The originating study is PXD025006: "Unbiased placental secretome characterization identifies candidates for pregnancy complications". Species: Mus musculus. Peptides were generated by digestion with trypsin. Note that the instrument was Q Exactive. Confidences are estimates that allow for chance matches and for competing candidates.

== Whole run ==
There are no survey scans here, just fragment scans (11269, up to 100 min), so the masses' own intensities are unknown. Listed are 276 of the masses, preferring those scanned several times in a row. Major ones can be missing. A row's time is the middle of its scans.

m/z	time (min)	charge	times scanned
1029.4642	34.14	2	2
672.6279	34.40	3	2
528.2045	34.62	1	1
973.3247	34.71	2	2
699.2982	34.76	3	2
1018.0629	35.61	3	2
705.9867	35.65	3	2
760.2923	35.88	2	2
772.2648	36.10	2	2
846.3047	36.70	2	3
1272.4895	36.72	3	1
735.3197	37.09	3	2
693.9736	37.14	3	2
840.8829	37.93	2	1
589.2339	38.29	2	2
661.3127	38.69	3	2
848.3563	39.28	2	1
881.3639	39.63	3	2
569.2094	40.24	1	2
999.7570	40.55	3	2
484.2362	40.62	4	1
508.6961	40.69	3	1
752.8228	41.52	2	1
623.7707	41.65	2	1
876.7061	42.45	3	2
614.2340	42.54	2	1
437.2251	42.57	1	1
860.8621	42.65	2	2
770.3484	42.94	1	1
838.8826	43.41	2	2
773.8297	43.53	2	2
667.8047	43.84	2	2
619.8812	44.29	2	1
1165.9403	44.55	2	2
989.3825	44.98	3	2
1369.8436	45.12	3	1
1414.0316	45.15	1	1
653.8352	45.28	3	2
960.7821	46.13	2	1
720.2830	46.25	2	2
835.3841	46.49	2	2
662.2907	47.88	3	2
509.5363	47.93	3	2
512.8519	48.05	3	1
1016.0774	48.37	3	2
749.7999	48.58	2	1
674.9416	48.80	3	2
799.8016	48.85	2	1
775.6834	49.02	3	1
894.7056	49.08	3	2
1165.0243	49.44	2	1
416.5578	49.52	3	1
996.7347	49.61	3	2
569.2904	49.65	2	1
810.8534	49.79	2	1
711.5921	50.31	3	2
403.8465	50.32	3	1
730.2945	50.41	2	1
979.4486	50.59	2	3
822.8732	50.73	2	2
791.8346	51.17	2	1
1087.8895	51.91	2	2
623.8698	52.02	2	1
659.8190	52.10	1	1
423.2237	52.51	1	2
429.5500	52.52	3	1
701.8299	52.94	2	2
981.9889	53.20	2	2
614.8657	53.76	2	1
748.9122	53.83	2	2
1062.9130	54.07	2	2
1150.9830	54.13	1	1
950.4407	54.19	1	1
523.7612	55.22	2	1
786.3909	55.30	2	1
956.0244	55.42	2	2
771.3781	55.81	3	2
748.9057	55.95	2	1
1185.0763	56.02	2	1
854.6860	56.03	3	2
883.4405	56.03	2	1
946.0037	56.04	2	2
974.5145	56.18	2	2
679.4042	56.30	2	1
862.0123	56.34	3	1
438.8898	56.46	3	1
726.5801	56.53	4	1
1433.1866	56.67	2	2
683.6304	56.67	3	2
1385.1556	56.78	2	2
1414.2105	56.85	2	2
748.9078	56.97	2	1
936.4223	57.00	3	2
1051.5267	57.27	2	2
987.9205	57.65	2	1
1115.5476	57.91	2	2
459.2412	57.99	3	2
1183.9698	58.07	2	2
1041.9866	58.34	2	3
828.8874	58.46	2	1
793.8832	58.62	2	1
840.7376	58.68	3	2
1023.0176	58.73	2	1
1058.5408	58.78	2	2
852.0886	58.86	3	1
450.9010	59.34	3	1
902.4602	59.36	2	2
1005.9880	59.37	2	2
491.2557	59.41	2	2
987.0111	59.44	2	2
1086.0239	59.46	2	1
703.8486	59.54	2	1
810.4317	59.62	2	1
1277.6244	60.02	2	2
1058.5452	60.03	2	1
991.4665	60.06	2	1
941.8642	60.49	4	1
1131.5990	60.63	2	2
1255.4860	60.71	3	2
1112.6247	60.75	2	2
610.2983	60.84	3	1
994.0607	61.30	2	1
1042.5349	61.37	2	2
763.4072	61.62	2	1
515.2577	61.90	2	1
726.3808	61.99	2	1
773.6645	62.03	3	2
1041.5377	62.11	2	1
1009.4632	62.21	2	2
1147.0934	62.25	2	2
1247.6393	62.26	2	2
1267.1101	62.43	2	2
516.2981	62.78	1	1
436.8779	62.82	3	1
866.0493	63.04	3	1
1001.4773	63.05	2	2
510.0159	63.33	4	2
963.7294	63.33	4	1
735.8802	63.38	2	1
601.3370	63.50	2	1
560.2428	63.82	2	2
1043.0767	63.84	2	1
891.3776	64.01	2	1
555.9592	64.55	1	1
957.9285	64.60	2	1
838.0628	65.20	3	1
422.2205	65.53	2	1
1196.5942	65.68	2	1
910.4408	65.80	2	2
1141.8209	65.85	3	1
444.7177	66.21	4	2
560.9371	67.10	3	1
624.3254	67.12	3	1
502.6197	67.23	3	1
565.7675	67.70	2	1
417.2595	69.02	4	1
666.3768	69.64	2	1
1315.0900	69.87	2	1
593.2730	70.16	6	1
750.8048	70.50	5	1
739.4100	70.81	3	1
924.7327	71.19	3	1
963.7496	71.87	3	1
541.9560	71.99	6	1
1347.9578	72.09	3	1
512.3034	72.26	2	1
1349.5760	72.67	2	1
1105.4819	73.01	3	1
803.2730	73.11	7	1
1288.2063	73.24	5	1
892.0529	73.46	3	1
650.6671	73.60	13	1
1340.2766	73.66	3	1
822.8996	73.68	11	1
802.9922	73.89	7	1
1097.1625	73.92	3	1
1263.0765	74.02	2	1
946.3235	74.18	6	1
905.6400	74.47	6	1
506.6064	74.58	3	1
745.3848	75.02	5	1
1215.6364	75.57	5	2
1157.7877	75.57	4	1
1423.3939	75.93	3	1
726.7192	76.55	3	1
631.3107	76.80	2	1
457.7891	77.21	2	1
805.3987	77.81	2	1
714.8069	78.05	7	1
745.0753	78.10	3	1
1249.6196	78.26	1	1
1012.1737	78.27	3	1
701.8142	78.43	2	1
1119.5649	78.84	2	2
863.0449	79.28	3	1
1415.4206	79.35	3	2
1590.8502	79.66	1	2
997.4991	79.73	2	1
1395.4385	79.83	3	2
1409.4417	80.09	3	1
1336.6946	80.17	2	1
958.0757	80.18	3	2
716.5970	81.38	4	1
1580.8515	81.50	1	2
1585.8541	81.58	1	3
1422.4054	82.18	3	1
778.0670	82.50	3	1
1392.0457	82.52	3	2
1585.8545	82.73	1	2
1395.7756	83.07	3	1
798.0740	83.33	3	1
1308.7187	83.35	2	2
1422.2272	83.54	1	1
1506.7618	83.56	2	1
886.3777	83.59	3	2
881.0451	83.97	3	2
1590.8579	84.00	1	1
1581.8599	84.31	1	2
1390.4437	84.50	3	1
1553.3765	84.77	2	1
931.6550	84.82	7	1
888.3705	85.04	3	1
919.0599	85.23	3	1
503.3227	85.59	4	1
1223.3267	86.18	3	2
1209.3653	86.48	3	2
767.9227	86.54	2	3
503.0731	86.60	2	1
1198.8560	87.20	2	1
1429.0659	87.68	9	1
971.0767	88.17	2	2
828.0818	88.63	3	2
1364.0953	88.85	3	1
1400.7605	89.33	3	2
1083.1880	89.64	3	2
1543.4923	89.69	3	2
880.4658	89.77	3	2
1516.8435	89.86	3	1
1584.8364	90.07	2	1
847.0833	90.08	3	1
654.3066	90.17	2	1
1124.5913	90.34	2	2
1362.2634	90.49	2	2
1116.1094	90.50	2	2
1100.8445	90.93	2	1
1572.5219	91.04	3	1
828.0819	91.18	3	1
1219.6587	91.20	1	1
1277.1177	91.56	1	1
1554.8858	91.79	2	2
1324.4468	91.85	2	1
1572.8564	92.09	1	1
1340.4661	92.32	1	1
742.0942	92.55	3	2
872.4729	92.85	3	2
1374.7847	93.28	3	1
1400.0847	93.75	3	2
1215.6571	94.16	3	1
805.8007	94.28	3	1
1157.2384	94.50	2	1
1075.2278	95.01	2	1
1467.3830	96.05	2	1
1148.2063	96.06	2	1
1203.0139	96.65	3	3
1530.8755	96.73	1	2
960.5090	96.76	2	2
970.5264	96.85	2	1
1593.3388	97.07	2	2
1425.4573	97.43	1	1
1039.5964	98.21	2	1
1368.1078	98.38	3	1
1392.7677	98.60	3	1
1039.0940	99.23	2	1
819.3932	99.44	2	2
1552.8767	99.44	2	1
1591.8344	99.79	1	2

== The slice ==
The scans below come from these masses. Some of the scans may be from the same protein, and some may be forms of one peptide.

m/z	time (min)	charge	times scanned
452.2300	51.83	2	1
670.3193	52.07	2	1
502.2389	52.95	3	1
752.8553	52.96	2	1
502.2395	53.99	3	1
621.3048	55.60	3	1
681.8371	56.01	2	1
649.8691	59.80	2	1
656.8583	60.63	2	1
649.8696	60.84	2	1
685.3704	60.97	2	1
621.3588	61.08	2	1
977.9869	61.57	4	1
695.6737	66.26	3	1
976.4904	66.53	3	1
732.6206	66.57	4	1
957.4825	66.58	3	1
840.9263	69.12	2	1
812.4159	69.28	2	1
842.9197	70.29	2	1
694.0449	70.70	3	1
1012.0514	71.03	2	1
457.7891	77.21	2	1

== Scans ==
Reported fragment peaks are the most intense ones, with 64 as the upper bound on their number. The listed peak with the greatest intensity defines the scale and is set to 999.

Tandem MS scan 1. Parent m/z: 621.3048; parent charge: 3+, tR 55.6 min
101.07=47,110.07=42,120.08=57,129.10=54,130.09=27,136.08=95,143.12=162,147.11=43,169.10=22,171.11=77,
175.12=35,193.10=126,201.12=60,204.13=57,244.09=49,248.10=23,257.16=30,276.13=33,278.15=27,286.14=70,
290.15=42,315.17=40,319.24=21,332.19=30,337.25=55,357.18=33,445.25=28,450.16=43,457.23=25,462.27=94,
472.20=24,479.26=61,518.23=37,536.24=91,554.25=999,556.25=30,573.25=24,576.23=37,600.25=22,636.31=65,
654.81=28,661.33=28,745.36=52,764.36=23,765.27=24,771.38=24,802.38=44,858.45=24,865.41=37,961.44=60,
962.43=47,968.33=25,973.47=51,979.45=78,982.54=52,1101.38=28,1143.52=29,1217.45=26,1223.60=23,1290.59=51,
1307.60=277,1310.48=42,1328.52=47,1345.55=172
ID: AVDLQDQINTQTQEMK
Confidence in the match: firm, 99%
From: Apolipoprotein A-IV (Apoa4, P06728)
Annotation: immonium Q (101.07) | y1-18 (129.10) | y1-17 (130.09) | a2 (143.12) | y1 (147.11) | b2 (171.11) | y2 (278.15) | b3 (286.14) | y4-17 (518.23) | y6 (764.36) | y7 (865.41) | y8-18 (961.44) | y8-17 (962.43) | y8 (979.45)

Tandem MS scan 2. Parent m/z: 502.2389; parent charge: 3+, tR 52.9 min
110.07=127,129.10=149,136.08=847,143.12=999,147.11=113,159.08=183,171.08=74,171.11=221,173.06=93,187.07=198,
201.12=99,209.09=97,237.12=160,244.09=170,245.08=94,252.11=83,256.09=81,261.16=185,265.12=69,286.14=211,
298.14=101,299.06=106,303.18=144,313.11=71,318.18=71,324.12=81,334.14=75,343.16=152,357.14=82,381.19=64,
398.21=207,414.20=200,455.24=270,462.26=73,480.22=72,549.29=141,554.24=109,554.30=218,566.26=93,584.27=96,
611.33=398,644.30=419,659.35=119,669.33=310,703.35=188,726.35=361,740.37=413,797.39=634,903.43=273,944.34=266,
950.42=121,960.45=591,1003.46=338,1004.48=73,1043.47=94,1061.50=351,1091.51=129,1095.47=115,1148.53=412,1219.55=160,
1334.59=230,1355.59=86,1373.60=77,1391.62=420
ID: (cam)-LGDASTYADGVHNK
Confidence in the match: tentative, 50%
Next best: LGD(cam)ASTYADGVHNK, speculative, 15%; LGDASTYADGVH(cam)NK, speculative, 10%
The fragments leave the site open.
From: Apolipoprotein A-IV (Apoa4, P06728), if the peptide is right
Annotation, taking the likeliest candidate: immonium H (110.07) | y1-18 (129.10) | immonium Y (136.08) | a1 (143.12) | y1 (147.11) | b1 (171.11) | int GDA (244.09) | y2 (261.16) | b3 (343.16) | y3-17 (381.19) | y3 (398.21) | b4 (414.20) | y5 (554.30) | b6-18 (584.27) | y6 (669.33) | y7 (740.37) | y8 (903.43) | y9 (1004.48) | y10 (1091.51) | y13 (1334.59)

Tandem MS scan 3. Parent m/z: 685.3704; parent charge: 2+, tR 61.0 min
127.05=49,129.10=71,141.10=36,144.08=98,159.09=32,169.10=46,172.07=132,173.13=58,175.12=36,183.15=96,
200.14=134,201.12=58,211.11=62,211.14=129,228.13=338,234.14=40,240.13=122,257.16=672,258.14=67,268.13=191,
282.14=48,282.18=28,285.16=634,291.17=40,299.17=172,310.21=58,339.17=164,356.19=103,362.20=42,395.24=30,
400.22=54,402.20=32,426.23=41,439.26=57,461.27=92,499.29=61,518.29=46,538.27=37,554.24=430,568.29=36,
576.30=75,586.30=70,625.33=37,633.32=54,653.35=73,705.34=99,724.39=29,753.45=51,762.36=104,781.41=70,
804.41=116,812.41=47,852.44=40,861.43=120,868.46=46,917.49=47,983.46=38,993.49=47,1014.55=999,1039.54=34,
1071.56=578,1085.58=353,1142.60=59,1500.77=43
ID: (cam)-NLAPLVEDVQSK
Confidence in the match: tentative, 55%
From: Apolipoprotein A-IV (Apoa4, P06728), if the peptide is right
Annotation: y1-18 (129.10) | int AP-28 (141.10) | a1 (144.08) | int AP (169.10) | b1 (172.07) | int PL-28 (183.15) | int VQ-28 (200.14) | int PL (211.14) | int VQ (228.13) | y2 (234.14) | a2 (257.16) | b2-17 (268.13) | int LAP (282.18) | b2 (285.16) | int PLV (310.21) | b3-17 (339.17) | b3 (356.19) | y3 (362.20) | int PLVE (439.26) | y4 (461.27) | y5 (576.30) | int PLVEDV (653.35) | y6 (705.34) | y7 (804.41) | y8 (917.49) | y9 (1014.55) | y10 (1085.58)

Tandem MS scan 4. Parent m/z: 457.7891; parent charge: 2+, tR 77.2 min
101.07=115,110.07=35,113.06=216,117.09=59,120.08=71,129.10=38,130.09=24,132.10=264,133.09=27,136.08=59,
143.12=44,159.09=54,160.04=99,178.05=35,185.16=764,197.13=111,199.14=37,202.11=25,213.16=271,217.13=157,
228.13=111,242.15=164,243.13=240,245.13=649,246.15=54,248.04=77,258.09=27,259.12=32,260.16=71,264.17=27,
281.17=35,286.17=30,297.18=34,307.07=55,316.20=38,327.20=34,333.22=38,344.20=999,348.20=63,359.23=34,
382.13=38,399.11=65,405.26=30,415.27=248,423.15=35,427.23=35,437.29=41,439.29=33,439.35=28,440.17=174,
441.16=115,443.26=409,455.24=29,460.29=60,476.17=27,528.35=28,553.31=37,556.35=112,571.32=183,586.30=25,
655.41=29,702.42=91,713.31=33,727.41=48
ID: LVPFVVQL
Confidence in the match: good, 95%
From: Apolipoprotein A-IV (Apoa4, P06728)
Annotation: immonium F (120.08) | y1 (132.10) | a2 (185.16) | b2 (213.16) | y2-18 (242.15) | y2-17 (243.13) | y2 (260.16) | int VVQ (327.20) | int VPF (344.20) | y3 (359.23) | int VPFV (443.26) | a5 (528.35) | b5 (556.35) | int PFVVQ (571.32) | y6 (702.42)

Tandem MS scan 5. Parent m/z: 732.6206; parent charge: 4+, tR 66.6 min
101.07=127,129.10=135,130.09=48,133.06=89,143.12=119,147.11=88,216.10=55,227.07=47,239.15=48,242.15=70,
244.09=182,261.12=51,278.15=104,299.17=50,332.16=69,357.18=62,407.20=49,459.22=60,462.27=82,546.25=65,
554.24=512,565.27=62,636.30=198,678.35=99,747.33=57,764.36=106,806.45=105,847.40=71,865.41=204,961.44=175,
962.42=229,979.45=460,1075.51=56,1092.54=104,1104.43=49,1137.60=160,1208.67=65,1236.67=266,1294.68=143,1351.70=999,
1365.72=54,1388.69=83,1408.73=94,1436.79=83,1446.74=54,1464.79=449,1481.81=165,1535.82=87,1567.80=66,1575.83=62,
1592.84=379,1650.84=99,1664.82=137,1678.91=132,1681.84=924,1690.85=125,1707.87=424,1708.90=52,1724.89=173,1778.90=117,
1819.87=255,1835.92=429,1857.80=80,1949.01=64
Compared with scan 1, the neutral mass is about 1065.56 Da heavier. The peaks in common include that scan's y1, y2, y6, y7 and y8. Moved by the same mass: scan 1's b2 to 1236.67 (b10 here), b3 to 1351.70 (b11 here).
ID: (cam)-LQEHLKPYAVDLQDQINTQTQEMK
Confidence in the match: fair, 70%
From: Apolipoprotein A-IV (Apoa4, P06728), if the peptide is right
Annotation: y1-18 (129.10) | y1-17 (130.09) | a1 (143.12) | y1 (147.11) | int NT (216.10) | int LQ (242.15) | int QD (244.09) | int PY (261.12) | y2 (278.15) | b2 (299.17) | int PYA (332.16) | int DLQ (357.18) | y3 (407.20) | int TQTQ (459.22) | int PYAVD (546.25) | b4 (565.27) | y5 (636.30) | b5 (678.35) | y6-17 (747.33) | y6 (764.36) | b6 (806.45) | y7-18 (847.40) | y7 (865.41) | y8-18 (961.44) | y8-17 (962.42) | y8 (979.45) | y9-17 (1075.51) | y9 (1092.54) | b9 (1137.60) | a10 (1208.67) | b10 (1236.67) | b11 (1351.70) | a12 (1436.79) | b12 (1464.79) | b13 (1592.84) | b14-17 (1690.85) | b14 (1707.87) | b15 (1835.92) | b16 (1949.01)

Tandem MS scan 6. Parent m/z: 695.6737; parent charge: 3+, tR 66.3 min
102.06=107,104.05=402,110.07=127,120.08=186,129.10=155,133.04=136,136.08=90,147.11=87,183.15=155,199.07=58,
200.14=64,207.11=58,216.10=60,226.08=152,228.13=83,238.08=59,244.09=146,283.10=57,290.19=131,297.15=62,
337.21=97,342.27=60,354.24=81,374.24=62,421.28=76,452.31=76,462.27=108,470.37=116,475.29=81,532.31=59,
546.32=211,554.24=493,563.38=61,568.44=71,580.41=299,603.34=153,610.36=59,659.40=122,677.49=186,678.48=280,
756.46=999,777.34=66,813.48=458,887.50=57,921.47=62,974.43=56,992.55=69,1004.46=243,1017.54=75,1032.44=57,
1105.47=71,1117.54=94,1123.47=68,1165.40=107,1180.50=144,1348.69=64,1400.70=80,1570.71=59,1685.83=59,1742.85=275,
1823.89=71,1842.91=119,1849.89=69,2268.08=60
ID: ENVDNLH(cam)TSMMPLATNLK
Confidence in the match: tentative, 45%
Next best: ENVDNLHTSM(cam)MPLATNLK, speculative, 20%
The fragments leave the site open.
From: Apolipoprotein A-IV (Apoa4, P06728), if the peptide is right
Annotation, taking the likeliest candidate: a1 (102.06) | immonium M (104.05) | immonium H (110.07) | y1-18 (129.10) | y1 (147.11) | a2 (216.10) | b2-18 (226.08) | b2 (244.09) | y3 (374.24) | y4 (475.29) | y5 (546.32) | y6 (659.40) | y7 (756.46) | y8 (887.50) | y16(2+) (921.47) | b10-18 (1180.50) | y12 (1400.70) | y15 (1742.85)

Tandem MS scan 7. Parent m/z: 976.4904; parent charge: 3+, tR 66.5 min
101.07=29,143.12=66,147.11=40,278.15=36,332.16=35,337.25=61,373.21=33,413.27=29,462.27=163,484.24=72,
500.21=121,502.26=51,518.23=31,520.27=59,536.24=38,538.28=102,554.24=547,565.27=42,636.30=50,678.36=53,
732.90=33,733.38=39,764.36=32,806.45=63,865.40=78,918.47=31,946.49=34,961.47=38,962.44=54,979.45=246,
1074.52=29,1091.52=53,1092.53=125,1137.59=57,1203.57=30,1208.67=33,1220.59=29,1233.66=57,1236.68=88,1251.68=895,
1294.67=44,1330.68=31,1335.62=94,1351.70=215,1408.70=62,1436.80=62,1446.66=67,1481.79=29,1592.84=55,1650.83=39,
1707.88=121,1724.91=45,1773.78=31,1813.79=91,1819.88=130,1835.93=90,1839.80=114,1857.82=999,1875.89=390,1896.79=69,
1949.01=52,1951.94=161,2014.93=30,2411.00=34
Relative to scan 1, this peptide measures about 1065.56 Da heavier. Recurring here: scan 1's y1, y2, y6, y7 and y8. Moved by the same mass: that scan's b2 to 1236.68 (b10 here), b3 to 1351.70 (b11 here).
ID: (cam)-LQEHLKPYAVDLQDQINTQTQEMK
Confidence in the match: tentative, 60%
Next best: LQEH(cam)LKPYAVDLQDQINTQTQEMK, speculative, 10%
The fragments leave the site open.
From: Apolipoprotein A-IV (Apoa4, P06728), if the peptide is right
Annotation, taking the likeliest candidate: immonium Q (101.07) | a1 (143.12) | y1 (147.11) | y2 (278.15) | int PYA (332.16) | y4-17 (518.23) | b4 (565.27) | y5 (636.30) | b5 (678.36) | b12(2+) (732.90) | y6 (764.36) | b6 (806.45) | y7 (865.40) | b15(2+) (918.47) | y8 (979.45) | y9-18 (1074.52) | y9 (1092.53) | y10-17 (1203.57) | a10 (1208.67) | y10 (1220.59) | b10 (1236.68) | y11 (1335.62) | b11 (1351.70) | y12-17 (1446.66) | b13 (1592.84) | b14 (1707.88) | b15 (1835.93) | b16 (1949.01)

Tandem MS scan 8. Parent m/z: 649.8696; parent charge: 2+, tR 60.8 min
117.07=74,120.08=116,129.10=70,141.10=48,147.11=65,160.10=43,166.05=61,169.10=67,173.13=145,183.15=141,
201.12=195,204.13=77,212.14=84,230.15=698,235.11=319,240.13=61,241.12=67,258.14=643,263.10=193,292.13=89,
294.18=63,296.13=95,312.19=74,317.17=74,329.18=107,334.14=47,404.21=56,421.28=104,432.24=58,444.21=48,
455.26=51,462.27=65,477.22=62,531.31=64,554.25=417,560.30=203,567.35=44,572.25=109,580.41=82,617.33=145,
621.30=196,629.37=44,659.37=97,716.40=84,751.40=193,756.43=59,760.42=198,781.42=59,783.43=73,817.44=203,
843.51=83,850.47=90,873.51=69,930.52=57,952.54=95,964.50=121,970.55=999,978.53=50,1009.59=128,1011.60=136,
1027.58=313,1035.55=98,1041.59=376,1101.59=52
ID: (cam)-SLAPLTVGVQEK
Confidence in the match: tentative, 55%
From: Apolipoprotein A-IV (Apoa4, P06728), if the peptide is right
Annotation: a1 (117.07) | y1-18 (129.10) | int AP-28 (141.10) | y1 (147.11) | int AP (169.10) | int TV-28 (173.13) | int TV (201.12) | a2 (230.15) | b2-18 (240.13) | b2 (258.14) | int PLT-18 (294.18) | int PLT (312.19) | b3 (329.18) | y3 (404.21) | y5 (560.30) | int PLTVGV (567.35) | y6 (659.37) | y7 (760.42) | y8 (873.51) | y9-18 (952.54) | y9 (970.55) | y10 (1041.59)

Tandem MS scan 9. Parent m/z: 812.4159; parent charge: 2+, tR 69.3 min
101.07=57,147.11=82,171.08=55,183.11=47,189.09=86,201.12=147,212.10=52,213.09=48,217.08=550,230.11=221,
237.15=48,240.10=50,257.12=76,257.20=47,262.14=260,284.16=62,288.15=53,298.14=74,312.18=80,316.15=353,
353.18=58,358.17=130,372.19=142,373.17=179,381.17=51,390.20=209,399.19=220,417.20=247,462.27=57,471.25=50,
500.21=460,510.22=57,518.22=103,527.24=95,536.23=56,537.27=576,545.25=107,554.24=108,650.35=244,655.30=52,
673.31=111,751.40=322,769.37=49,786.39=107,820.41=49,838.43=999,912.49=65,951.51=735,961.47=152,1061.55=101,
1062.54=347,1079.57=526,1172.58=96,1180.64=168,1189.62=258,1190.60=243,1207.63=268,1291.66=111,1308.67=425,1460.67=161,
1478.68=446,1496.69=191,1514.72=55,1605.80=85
ID: TDVTQQLSTLFQDK
Confidence in the match: firm, 99%
From: Apolipoprotein A-IV (Apoa4, P06728)
Annotation: y1 (147.11) | int VT-18 (183.11) | a2 (189.09) | int VT (201.12) | int TQ-18 (212.10) | b2 (217.08) | int TQ (230.11) | int QQ (257.12) | y2 (262.14) | a3 (288.15) | b3-18 (298.14) | b3 (316.15) | int TQQ (358.17) | y3-18 (372.19) | y3-17 (373.17) | y3 (390.20) | b4-18 (399.19) | b4 (417.20) | int TQQL (471.25) | b5-18 (527.24) | y4 (537.27) | b5 (545.25) | y5 (650.35) | b6-18 (655.30) | b6 (673.31) | y6 (751.40) | b7-17 (769.37) | b7 (786.39) | y7-18 (820.41) | y7 (838.43) | y8 (951.51) | y9-18 (1061.55) | y9-17 (1062.54) | y9 (1079.57) | y10-18 (1189.62) | y10-17 (1190.60) | y10 (1207.63) | y11 (1308.67) | b13-17 (1460.67)

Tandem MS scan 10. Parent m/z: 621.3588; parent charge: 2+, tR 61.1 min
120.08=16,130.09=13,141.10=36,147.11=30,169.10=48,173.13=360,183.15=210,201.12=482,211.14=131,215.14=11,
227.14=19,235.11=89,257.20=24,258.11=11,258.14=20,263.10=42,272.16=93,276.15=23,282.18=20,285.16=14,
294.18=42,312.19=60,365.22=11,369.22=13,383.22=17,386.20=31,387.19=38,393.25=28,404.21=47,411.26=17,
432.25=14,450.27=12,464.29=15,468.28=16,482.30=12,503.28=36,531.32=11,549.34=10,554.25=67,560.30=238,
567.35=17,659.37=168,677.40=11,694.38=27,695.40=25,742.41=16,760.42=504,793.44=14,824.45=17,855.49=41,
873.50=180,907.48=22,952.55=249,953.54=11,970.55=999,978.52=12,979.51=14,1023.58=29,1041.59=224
ID: SLAPLTVGVQEK
Confidence in the match: firm, 99%
From: Apolipoprotein A-IV (Apoa4, P06728)
Annotation: y1-17 (130.09) | int AP-28 (141.10) | y1 (147.11) | int AP (169.10) | a2 (173.13) | int PL-28 (183.15) | b2 (201.12) | int PL (211.14) | int LT (215.14) | int QE (258.11) | y2-18 (258.14) | b3 (272.16) | y2 (276.15) | int LAP (282.18) | int GVQ (285.16) | int PLT-18 (294.18) | int PLT (312.19) | b4 (369.22) | y3-18 (386.20) | y3-17 (387.19) | y3 (404.21) | int PLTV (411.26) | b5-18 (464.29) | int PLTVG (468.28) | b5 (482.30) | y4 (503.28) | y5 (560.30) | int PLTVGV (567.35) | y6 (659.37) | y7-18 (742.41) | y7 (760.42) | y8-18 (855.49) | y8 (873.50) | y9-18 (952.55) | y9-17 (953.54) | y9 (970.55) | y10-18 (1023.58) | y10 (1041.59)

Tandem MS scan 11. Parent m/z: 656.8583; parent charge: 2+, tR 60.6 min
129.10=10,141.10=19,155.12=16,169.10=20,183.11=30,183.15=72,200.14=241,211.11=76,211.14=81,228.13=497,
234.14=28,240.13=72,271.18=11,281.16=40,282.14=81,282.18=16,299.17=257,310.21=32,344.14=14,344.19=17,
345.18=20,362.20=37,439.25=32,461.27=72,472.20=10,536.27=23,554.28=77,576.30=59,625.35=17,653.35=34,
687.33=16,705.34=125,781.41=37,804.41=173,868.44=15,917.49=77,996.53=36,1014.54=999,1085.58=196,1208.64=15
ID: NLAPLVEDVQSK
Confidence in the match: firm, 99%
From: Apolipoprotein A-IV (Apoa4, P06728)
Annotation: y1-18 (129.10) | int AP-28 (141.10) | int AP (169.10) | int PL-28 (183.15) | a2 (200.14) | b2-17 (211.11) | int PL (211.14) | b2 (228.13) | y2 (234.14) | a3 (271.18) | b3-18 (281.16) | b3-17 (282.14) | int LAP (282.18) | b3 (299.17) | int PLV (310.21) | int VED (344.14) | y3-18 (344.19) | y3-17 (345.18) | y3 (362.20) | int PLVE (439.25) | y4 (461.27) | int EDVQ (472.20) | int PLVED (554.28) | y5 (576.30) | int PLVEDV (653.35) | y6-18 (687.33) | y6 (705.34) | y7 (804.41) | y8 (917.49) | y9-18 (996.53) | y9 (1014.54) | y10 (1085.58)

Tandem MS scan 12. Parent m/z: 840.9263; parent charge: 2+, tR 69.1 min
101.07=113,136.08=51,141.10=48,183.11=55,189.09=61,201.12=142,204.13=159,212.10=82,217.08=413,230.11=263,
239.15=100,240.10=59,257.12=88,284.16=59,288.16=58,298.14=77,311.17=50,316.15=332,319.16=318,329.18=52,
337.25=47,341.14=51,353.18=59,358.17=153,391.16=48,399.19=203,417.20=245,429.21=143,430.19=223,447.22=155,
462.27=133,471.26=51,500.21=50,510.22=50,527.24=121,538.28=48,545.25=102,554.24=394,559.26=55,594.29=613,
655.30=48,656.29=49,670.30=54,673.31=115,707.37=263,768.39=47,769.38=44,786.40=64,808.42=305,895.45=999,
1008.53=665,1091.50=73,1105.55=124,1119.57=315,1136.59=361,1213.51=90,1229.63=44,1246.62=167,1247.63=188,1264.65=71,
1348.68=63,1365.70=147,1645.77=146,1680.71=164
Against scan 9, the neutral mass is about 57.02 Da heavier. Shared peaks include scan 9's b2, b3, b4, b5, b6 and b7. Shifted by that mass: that scan's y1 to 204.13, y2 to 319.16, y3 to 447.22, y4 to 594.29, y5 to 707.37.
ID: TDVTQQLSTLFQDK(cam)
Confidence in the match: fair, 65%
Next best: TDVTQQLSTLFQD(cam)K, speculative, 10%
The fragments leave the site open.
From: Apolipoprotein A-IV (Apoa4, P06728), if the peptide is right
Annotation, taking the likeliest candidate: immonium Q (101.07) | int VT-18 (183.11) | a2 (189.09) | int VT (201.12) | y1 (204.13) | int TQ-18 (212.10) | b2 (217.08) | int TQ (230.11) | int QQ (257.12) | a3 (288.16) | b3-18 (298.14) | int VTQ-18 (311.17) | b3 (316.15) | y2 (319.16) | int VTQ (329.18) | int TQQ (358.17) | int FQD (391.16) | b4-18 (399.19) | b4 (417.20) | y3-18 (429.21) | y3-17 (430.19) | y3 (447.22) | int TQQL (471.26) | b5-18 (527.24) | b5 (545.25) | y4 (594.29) | b6-18 (655.30) | b6-17 (656.29) | b6 (673.31) | y5 (707.37) | b7-18 (768.39) | b7-17 (769.38) | b7 (786.40) | y6 (808.42) | y7 (895.45) | y8 (1008.53) | y9-17 (1119.57) | y9 (1136.59) | y10-17 (1247.63) | y10 (1264.65) | y11-17 (1348.68) | y11 (1365.70)

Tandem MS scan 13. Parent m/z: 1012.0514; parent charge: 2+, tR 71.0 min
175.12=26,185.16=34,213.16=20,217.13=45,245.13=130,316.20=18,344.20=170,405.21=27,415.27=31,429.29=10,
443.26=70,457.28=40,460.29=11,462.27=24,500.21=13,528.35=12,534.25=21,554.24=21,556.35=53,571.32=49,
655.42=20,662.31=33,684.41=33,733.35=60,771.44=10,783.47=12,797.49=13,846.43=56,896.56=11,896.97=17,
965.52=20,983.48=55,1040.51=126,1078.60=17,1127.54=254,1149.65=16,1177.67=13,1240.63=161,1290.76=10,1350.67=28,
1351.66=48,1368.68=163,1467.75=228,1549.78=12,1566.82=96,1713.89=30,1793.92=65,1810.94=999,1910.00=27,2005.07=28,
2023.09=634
Against scan 4, this peptide measures about 1108.52 Da heavier. The peaks in common include scan 4's b2 and b5. Moved by the same mass: scan 4's y1 to 1240.63 (y11 here), y2 to 1368.68 (y12 here), y3 to 1467.75 (y13 here), y6 to 1810.94 (y16 here).
ID: LVPFVVQLSGHLAQETER
Confidence in the match: firm, 99%
From: Apolipoprotein A-IV (Apoa4, P06728)
Annotation: y1 (175.12) | a2 (185.16) | b2 (213.16) | int PF-28 (217.13) | int PF (245.13) | int VPF (344.20) | y3 (405.21) | a4 (429.29) | int VPFV (443.26) | b4 (457.28) | a5 (528.35) | y4 (534.25) | b5 (556.35) | int PFVVQ (571.32) | b6 (655.42) | y5 (662.31) | int PFVVQL (684.41) | y6 (733.35) | b7 (783.47) | y7 (846.43) | b8 (896.56) | y16-18(2+) (896.97) | y8 (983.48) | y9 (1040.51) | y10 (1127.54) | b11 (1177.67) | y11 (1240.63) | b12 (1290.76) | y12-18 (1350.67) | y12-17 (1351.66) | y12 (1368.68) | y13 (1467.75) | y14 (1566.82) | y15 (1713.89) | y16-17 (1793.92) | y16 (1810.94) | y17 (1910.00) | precursor (2023.09)

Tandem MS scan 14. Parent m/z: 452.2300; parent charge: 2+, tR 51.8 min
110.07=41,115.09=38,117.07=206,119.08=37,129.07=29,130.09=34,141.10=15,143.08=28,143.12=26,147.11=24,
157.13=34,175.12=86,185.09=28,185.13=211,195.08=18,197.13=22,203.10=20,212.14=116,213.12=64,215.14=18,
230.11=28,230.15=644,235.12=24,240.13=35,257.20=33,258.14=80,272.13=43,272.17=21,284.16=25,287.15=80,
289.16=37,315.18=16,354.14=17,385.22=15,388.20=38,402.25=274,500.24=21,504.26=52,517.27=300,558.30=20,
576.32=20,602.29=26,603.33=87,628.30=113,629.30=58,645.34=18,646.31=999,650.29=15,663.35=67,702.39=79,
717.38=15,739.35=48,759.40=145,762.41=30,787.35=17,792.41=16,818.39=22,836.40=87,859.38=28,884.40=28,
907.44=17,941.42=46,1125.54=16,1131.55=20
ID: (cam)-SLEDLNR
Confidence in the match: good, 85%
From: Apolipoprotein A-IV (Apoa4, P06728)
Annotation: a1 (117.07) | y1 (175.12) | a2 (230.15) | b2-18 (240.13) | b2 (258.14) | y2-17 (272.13) | y2 (289.16) | y3 (402.25) | y4-17 (500.24) | y4 (517.27) | y5-18 (628.30) | y5 (646.31) | y6 (759.40)

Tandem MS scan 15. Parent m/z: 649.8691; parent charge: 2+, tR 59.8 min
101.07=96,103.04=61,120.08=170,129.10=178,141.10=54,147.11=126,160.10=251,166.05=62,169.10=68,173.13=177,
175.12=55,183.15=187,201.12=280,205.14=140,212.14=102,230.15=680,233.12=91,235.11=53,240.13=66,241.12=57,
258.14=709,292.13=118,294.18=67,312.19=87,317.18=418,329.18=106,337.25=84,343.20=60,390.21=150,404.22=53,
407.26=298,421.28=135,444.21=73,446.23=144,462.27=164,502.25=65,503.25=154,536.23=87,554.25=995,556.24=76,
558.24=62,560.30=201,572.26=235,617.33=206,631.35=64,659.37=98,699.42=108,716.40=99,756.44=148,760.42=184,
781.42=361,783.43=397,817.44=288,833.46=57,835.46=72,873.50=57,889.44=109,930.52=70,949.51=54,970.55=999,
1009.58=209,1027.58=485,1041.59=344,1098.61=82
Compared with scan 10, the neutral mass is about 57.02 Da heavier. Shared peaks include scan 10's y1, y3, y5, y6, y7, y8, y9 and y10. Shifted by that mass: that scan's b2 to 258.14, b3 to 329.18.
ID: (cam)-SLAPLTVGVQEK
Confidence in the match: fair, 70%
From: Apolipoprotein A-IV (Apoa4, P06728), if the peptide is right
Annotation: immonium Q (101.07) | y1-18 (129.10) | y1 (147.11) | a2 (230.15) | b2-18 (240.13) | b2 (258.14) | int PLT-18 (294.18) | int PLT (312.19) | b3 (329.18) | y3 (404.22) | y5 (560.30) | y6 (659.37) | y7 (760.42) | y8 (873.50) | y9 (970.55) | y10 (1041.59)

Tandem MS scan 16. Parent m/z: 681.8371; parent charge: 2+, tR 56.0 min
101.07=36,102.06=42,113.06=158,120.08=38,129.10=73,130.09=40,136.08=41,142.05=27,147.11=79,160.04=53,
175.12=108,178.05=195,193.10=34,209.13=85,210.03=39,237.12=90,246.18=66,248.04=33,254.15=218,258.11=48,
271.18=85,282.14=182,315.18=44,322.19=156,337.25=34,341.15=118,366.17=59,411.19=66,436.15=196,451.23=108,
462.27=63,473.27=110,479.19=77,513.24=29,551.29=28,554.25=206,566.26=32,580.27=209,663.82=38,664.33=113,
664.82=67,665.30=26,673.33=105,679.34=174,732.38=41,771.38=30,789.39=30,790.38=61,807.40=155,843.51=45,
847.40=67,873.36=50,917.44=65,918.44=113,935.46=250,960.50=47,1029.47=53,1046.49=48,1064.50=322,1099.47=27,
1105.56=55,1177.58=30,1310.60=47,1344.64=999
ID: (cam)-QLEQQVEEFR
Confidence in the match: good, 85%
From: Apolipoprotein A-IV (Apoa4, P06728)
Annotation: immonium Q (101.07) | immonium E (102.06) | immonium F (120.08) | y1 (175.12) | a2 (271.18) | b2-17 (282.14) | y2 (322.19) | b3-17 (411.19) | y3 (451.23) | y4 (580.27) | precursor-17(2+) (673.33) | y5 (679.34) | y6-18 (789.39) | y6-17 (790.38) | y6 (807.40) | y7-18 (917.44) | y7-17 (918.44) | y7 (935.46) | y8-18 (1046.49) | y8 (1064.50) | y9 (1177.58)

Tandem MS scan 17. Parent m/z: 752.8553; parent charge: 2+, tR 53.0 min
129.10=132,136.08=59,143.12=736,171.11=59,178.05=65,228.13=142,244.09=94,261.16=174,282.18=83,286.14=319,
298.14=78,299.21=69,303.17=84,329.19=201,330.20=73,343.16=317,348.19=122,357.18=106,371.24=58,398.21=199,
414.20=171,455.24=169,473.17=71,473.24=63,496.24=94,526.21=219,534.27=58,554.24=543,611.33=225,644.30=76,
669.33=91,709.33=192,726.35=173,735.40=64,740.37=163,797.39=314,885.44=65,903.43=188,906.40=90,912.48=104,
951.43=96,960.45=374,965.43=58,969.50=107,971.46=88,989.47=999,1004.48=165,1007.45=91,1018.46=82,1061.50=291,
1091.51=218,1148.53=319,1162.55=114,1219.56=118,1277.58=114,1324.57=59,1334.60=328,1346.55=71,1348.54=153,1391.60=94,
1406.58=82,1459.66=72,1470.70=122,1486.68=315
ID: (cam)-LGDASTYADGVHNK
Confidence in the match: tentative, 45%
Next best: LGDASTYADGVH(cam)NK, speculative, 25%
The fragments leave the site open.
From: Apolipoprotein A-IV (Apoa4, P06728), if the peptide is right
Annotation, taking the likeliest candidate: y1-18 (129.10) | immonium Y (136.08) | a1 (143.12) | b1 (171.11) | b2 (228.13) | int GDA (244.09) | y2 (261.16) | b3 (343.16) | y3 (398.21) | b4 (414.20) | y6 (669.33) | y7 (740.37) | y8 (903.43) | y9 (1004.48) | y10 (1091.51) | y11 (1162.55) | y12 (1277.58) | y13 (1334.60)

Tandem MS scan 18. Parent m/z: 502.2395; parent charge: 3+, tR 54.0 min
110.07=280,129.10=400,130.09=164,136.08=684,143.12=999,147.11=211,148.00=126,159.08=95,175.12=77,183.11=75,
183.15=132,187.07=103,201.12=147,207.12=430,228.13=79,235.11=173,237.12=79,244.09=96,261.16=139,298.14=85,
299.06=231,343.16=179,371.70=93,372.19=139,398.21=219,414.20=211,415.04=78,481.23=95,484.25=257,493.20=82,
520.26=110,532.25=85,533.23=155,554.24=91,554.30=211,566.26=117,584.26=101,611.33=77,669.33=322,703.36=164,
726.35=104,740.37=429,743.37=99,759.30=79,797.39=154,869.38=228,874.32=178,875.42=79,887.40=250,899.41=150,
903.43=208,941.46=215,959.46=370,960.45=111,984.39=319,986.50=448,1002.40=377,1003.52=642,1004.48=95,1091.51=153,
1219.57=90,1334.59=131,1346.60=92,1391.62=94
ID: (cam)-LGDASTYADGVHNK
Confidence in the match: fair, 70%
From: Apolipoprotein A-IV (Apoa4, P06728), if the peptide is right
Annotation: immonium H (110.07) | y1-18 (129.10) | y1-17 (130.09) | immonium Y (136.08) | a1 (143.12) | y1 (147.11) | b2 (228.13) | int GDA (244.09) | y2 (261.16) | b3 (343.16) | y3 (398.21) | b4 (414.20) | y5 (554.30) | b6-18 (584.26) | y6 (669.33) | y7 (740.37) | y8 (903.43) | y9 (1004.48) | y10 (1091.51) | y13 (1334.59)

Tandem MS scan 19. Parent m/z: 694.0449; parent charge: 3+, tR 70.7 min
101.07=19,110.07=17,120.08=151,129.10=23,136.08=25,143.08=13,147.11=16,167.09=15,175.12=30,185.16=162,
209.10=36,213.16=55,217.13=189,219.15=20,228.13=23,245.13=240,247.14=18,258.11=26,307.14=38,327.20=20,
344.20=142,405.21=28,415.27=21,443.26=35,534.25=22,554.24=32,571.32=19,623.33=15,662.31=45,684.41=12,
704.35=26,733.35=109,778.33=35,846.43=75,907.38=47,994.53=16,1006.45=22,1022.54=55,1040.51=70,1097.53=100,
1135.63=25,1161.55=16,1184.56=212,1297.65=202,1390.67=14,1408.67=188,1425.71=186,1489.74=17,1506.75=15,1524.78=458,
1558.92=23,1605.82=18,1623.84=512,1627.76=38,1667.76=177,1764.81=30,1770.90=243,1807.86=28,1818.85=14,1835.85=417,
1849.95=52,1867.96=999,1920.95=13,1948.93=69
Relative to scan 13, the neutral mass is about 57.02 Da heavier. Recurring here: scan 13's b2, y1, y3, y4, y5, y6 and y7. Shifted by that mass: that scan's y8 to 1040.51, y9 to 1097.53, y10 to 1184.56, y11 to 1297.65, y12 to 1425.71.
ID: LVPFVVQLSGH(cam)LAQETER
Confidence in the match: good, 90%
From: Apolipoprotein A-IV (Apoa4, P06728)
Annotation: immonium Q (101.07) | immonium H (110.07) | immonium F (120.08) | y1 (175.12) | a2 (185.16) | b2 (213.16) | int PF-28 (217.13) | int FV-28 (219.15) | int VQ (228.13) | int PF (245.13) | int FV (247.14) | int QE (258.11) | int VVQ (327.20) | int VPF (344.20) | y3 (405.21) | int VPFV (443.26) | y4 (534.25) | int PFVVQ (571.32) | y16(3+) (623.33) | y5 (662.31) | int PFVVQL (684.41) | y12-18(2+) (704.35) | y6 (733.35) | y7 (846.43) | y8 (1040.51) | y9 (1097.53) | y10 (1184.56) | y11 (1297.65) | y12-17 (1408.67) | y12 (1425.71) | y13 (1524.78) | y14-18 (1605.82) | y14 (1623.84) | y15 (1770.90) | y16-18 (1849.95) | y16 (1867.96)

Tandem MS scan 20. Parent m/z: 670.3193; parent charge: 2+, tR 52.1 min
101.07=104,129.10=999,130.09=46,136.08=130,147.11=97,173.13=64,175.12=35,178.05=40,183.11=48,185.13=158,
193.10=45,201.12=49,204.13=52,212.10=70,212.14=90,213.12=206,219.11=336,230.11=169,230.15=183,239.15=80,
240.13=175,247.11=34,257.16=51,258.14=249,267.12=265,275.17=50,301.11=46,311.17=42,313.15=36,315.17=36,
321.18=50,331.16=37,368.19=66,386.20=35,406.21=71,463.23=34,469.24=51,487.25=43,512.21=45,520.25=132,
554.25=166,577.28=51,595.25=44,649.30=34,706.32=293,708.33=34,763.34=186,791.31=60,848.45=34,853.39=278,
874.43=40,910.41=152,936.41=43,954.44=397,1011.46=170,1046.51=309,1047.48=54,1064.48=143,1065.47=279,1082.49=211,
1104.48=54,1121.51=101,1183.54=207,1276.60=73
ID: (cam)-VTQTFGENMQK
Confidence in the match: good, 85%
From: Apolipoprotein A-IV (Apoa4, P06728)
Annotation: a1 (129.10) | y1-17 (130.09) | y1 (147.11) | int TQ-18 (212.10) | int TQ (230.11) | a2 (230.15) | b2-18 (240.13) | y2-18 (257.16) | b2 (258.14) | y2 (275.17) | int GEN (301.11) | int TQT-18 (313.15) | int TQT (331.16) | b3-18 (368.19) | b3 (386.20) | y3 (406.21) | b4-18 (469.24) | b4 (487.25) | y4 (520.25) | y5 (649.30) | y6 (706.32) | y7 (853.39) | y8 (954.44) | y9-18 (1064.48) | b9 (1065.47) | y9 (1082.49) | y10 (1183.54)

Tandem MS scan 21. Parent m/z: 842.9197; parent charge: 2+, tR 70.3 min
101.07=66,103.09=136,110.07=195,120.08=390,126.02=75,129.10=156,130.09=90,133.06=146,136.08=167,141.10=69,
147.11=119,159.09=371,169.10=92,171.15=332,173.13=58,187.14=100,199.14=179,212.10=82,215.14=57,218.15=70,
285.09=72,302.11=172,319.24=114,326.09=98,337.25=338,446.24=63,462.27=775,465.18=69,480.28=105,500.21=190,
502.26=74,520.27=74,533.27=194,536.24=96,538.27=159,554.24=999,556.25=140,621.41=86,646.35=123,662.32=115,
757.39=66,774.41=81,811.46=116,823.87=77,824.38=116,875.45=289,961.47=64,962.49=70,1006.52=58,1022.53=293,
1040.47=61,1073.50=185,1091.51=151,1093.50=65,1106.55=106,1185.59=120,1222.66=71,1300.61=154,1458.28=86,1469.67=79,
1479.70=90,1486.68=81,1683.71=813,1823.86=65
ID: VVWDYFTQLSNNAK
Confidence in the match: firm, 99%
From: Apolipoprotein A-IV (Apoa4, P06728)
Annotation: immonium F (120.08) | y1-18 (129.10) | y1-17 (130.09) | immonium Y (136.08) | y1 (147.11) | immonium W (159.09) | a2 (171.15) | b2 (199.14) | y2 (218.15) | y4 (446.24) | int WDY (465.18) | y5 (533.27) | y6 (646.35) | y7-17 (757.39) | y7 (774.41) | y8 (875.45) | y9 (1022.53) | y10 (1185.59) | y11 (1300.61) | y12-17 (1469.67) | y12 (1486.68)

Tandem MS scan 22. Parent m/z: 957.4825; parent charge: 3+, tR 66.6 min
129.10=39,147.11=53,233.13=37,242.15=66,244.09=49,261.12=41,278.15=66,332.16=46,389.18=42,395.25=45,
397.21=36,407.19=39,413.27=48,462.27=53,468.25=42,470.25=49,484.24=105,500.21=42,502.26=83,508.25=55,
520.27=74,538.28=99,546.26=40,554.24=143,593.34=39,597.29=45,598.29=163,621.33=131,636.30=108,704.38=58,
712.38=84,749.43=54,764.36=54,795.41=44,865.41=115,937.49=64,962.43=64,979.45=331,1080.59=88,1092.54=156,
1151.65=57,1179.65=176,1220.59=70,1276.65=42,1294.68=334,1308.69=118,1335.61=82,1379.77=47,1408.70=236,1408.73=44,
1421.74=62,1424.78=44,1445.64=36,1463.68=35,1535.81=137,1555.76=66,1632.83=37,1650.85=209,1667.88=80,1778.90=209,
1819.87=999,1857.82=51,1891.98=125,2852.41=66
Relative to scan 1, this peptide measures about 1008.53 Da heavier. Shared peaks include scan 1's y1, y2, y6, y7 and y8. Moved by the same mass: that scan's b2 to 1179.65 (b10 here), b3 to 1294.68 (b11 here).
ID: LQEHLKPYAVDLQDQINTQTQEMK
Confidence in the match: firm, 99%
From: Apolipoprotein A-IV (Apoa4, P06728)
Annotation: y1-18 (129.10) | y1 (147.11) | b2 (242.15) | int QD (244.09) | y2-17 (261.12) | y2 (278.15) | int PYA (332.16) | y3-18 (389.18) | y3 (407.19) | b4 (508.25) | int PYAVD (546.26) | a5 (593.34) | b5 (621.33) | y5 (636.30) | b12(2+) (704.38) | b6 (749.43) | y6 (764.36) | y7 (865.41) | b16-18(2+) (937.49) | y8-17 (962.43) | y8 (979.45) | b9 (1080.59) | y9 (1092.54) | a10 (1151.65) | b10 (1179.65) | y10 (1220.59) | b11 (1294.68) | y11 (1335.61) | y12 (1463.68) | b13 (1535.81) | b14-18 (1632.83) | b14 (1650.85) | b15 (1778.90) | b16 (1891.98)

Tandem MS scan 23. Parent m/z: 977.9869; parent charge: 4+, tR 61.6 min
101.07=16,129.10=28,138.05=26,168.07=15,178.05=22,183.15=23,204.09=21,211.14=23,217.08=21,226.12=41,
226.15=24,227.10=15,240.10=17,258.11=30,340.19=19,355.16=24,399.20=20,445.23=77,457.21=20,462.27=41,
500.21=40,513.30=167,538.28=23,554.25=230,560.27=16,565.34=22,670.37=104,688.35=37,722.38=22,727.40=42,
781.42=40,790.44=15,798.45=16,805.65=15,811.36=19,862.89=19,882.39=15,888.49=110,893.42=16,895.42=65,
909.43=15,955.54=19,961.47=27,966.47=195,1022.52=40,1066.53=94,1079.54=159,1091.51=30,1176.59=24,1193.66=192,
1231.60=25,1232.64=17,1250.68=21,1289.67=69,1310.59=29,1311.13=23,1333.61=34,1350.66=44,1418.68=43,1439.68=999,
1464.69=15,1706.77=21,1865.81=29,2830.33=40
ID: (cam)-KGSPDQPQALPLPEQAQEQAQEQAQEQVQPKPLES
Confidence in the match: speculative, 20%
Next best: KGSPD(cam)QPQALPLPEQAQEQAQEQAQEQVQPKPLES, speculative, 10%
The fragments leave the site open.
From: Apolipoprotein A-IV (Apoa4, P06728), if the peptide is right
Annotation, taking the likeliest candidate: immonium Q (101.07) | y2-18 (217.08) | b2-17 (226.12) | int LPE (340.19) | int PEQ (355.16) | y4 (445.23) | y6 (670.37) | y7-17 (781.42) | b8 (895.42) | b9 (966.47) | b10 (1079.54) | b11 (1176.59) | b12 (1289.67) | y23(2+) (1310.59) | y25 (2830.33)

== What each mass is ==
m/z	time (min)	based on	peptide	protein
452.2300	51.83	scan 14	(cam)-SLEDLNR	Apoa4
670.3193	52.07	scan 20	(cam)-VTQTFGENMQK	Apoa4
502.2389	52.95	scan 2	(cam)-LGDASTYADGVHNK (only a guess)	Apoa4, if the peptide is right
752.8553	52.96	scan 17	(cam)-LGDASTYADGVHNK (only a guess)	Apoa4, if the peptide is right
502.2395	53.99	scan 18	(cam)-LGDASTYADGVHNK (uncertain)	Apoa4, if the peptide is right
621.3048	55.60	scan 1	AVDLQDQINTQTQEMK	Apoa4
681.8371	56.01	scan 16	(cam)-QLEQQVEEFR	Apoa4
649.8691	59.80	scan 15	(cam)-SLAPLTVGVQEK (uncertain)	Apoa4, if the peptide is right
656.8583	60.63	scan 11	NLAPLVEDVQSK	Apoa4
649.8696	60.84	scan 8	(cam)-SLAPLTVGVQEK (uncertain)	Apoa4, if the peptide is right
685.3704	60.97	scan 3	(cam)-NLAPLVEDVQSK (uncertain)	Apoa4, if the peptide is right
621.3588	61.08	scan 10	SLAPLTVGVQEK	Apoa4
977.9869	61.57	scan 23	(cam)-KGSPDQPQALPLPEQAQEQAQEQAQEQVQPKPLES (only a guess)	Apoa4, if the peptide is right
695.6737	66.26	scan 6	ENVDNLH(cam)TSMMPLATNLK (only a guess)	Apoa4, if the peptide is right
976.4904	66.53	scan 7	(cam)-LQEHLKPYAVDLQDQINTQTQEMK (uncertain)	Apoa4, if the peptide is right
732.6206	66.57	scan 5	(cam)-LQEHLKPYAVDLQDQINTQTQEMK (uncertain)	Apoa4, if the peptide is right
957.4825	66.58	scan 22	LQEHLKPYAVDLQDQINTQTQEMK	Apoa4
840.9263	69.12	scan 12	TDVTQQLSTLFQDK(cam) (uncertain)	Apoa4, if the peptide is right
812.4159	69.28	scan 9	TDVTQQLSTLFQDK	Apoa4
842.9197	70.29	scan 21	VVWDYFTQLSNNAK	Apoa4
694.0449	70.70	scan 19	LVPFVVQLSGH(cam)LAQETER	Apoa4
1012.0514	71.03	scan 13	LVPFVVQLSGHLAQETER	Apoa4
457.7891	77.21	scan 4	LVPFVVQL	Apoa4

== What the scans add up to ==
- Scans 1, 4, 9, 10, 11, 13, 14, 16, 19, 20, 21 and 22: 11 peptides of Apolipoprotein A-IV (Apoa4, P06728). These scans cover residues 30-43, 52-65, 80-97, 120-154, 222-233, 266-277 and 288-304 of its 395 residues. Scans 2, 3, 5, 6, 7, 8, 12, 15, 17, 18 and 23 may belong here too.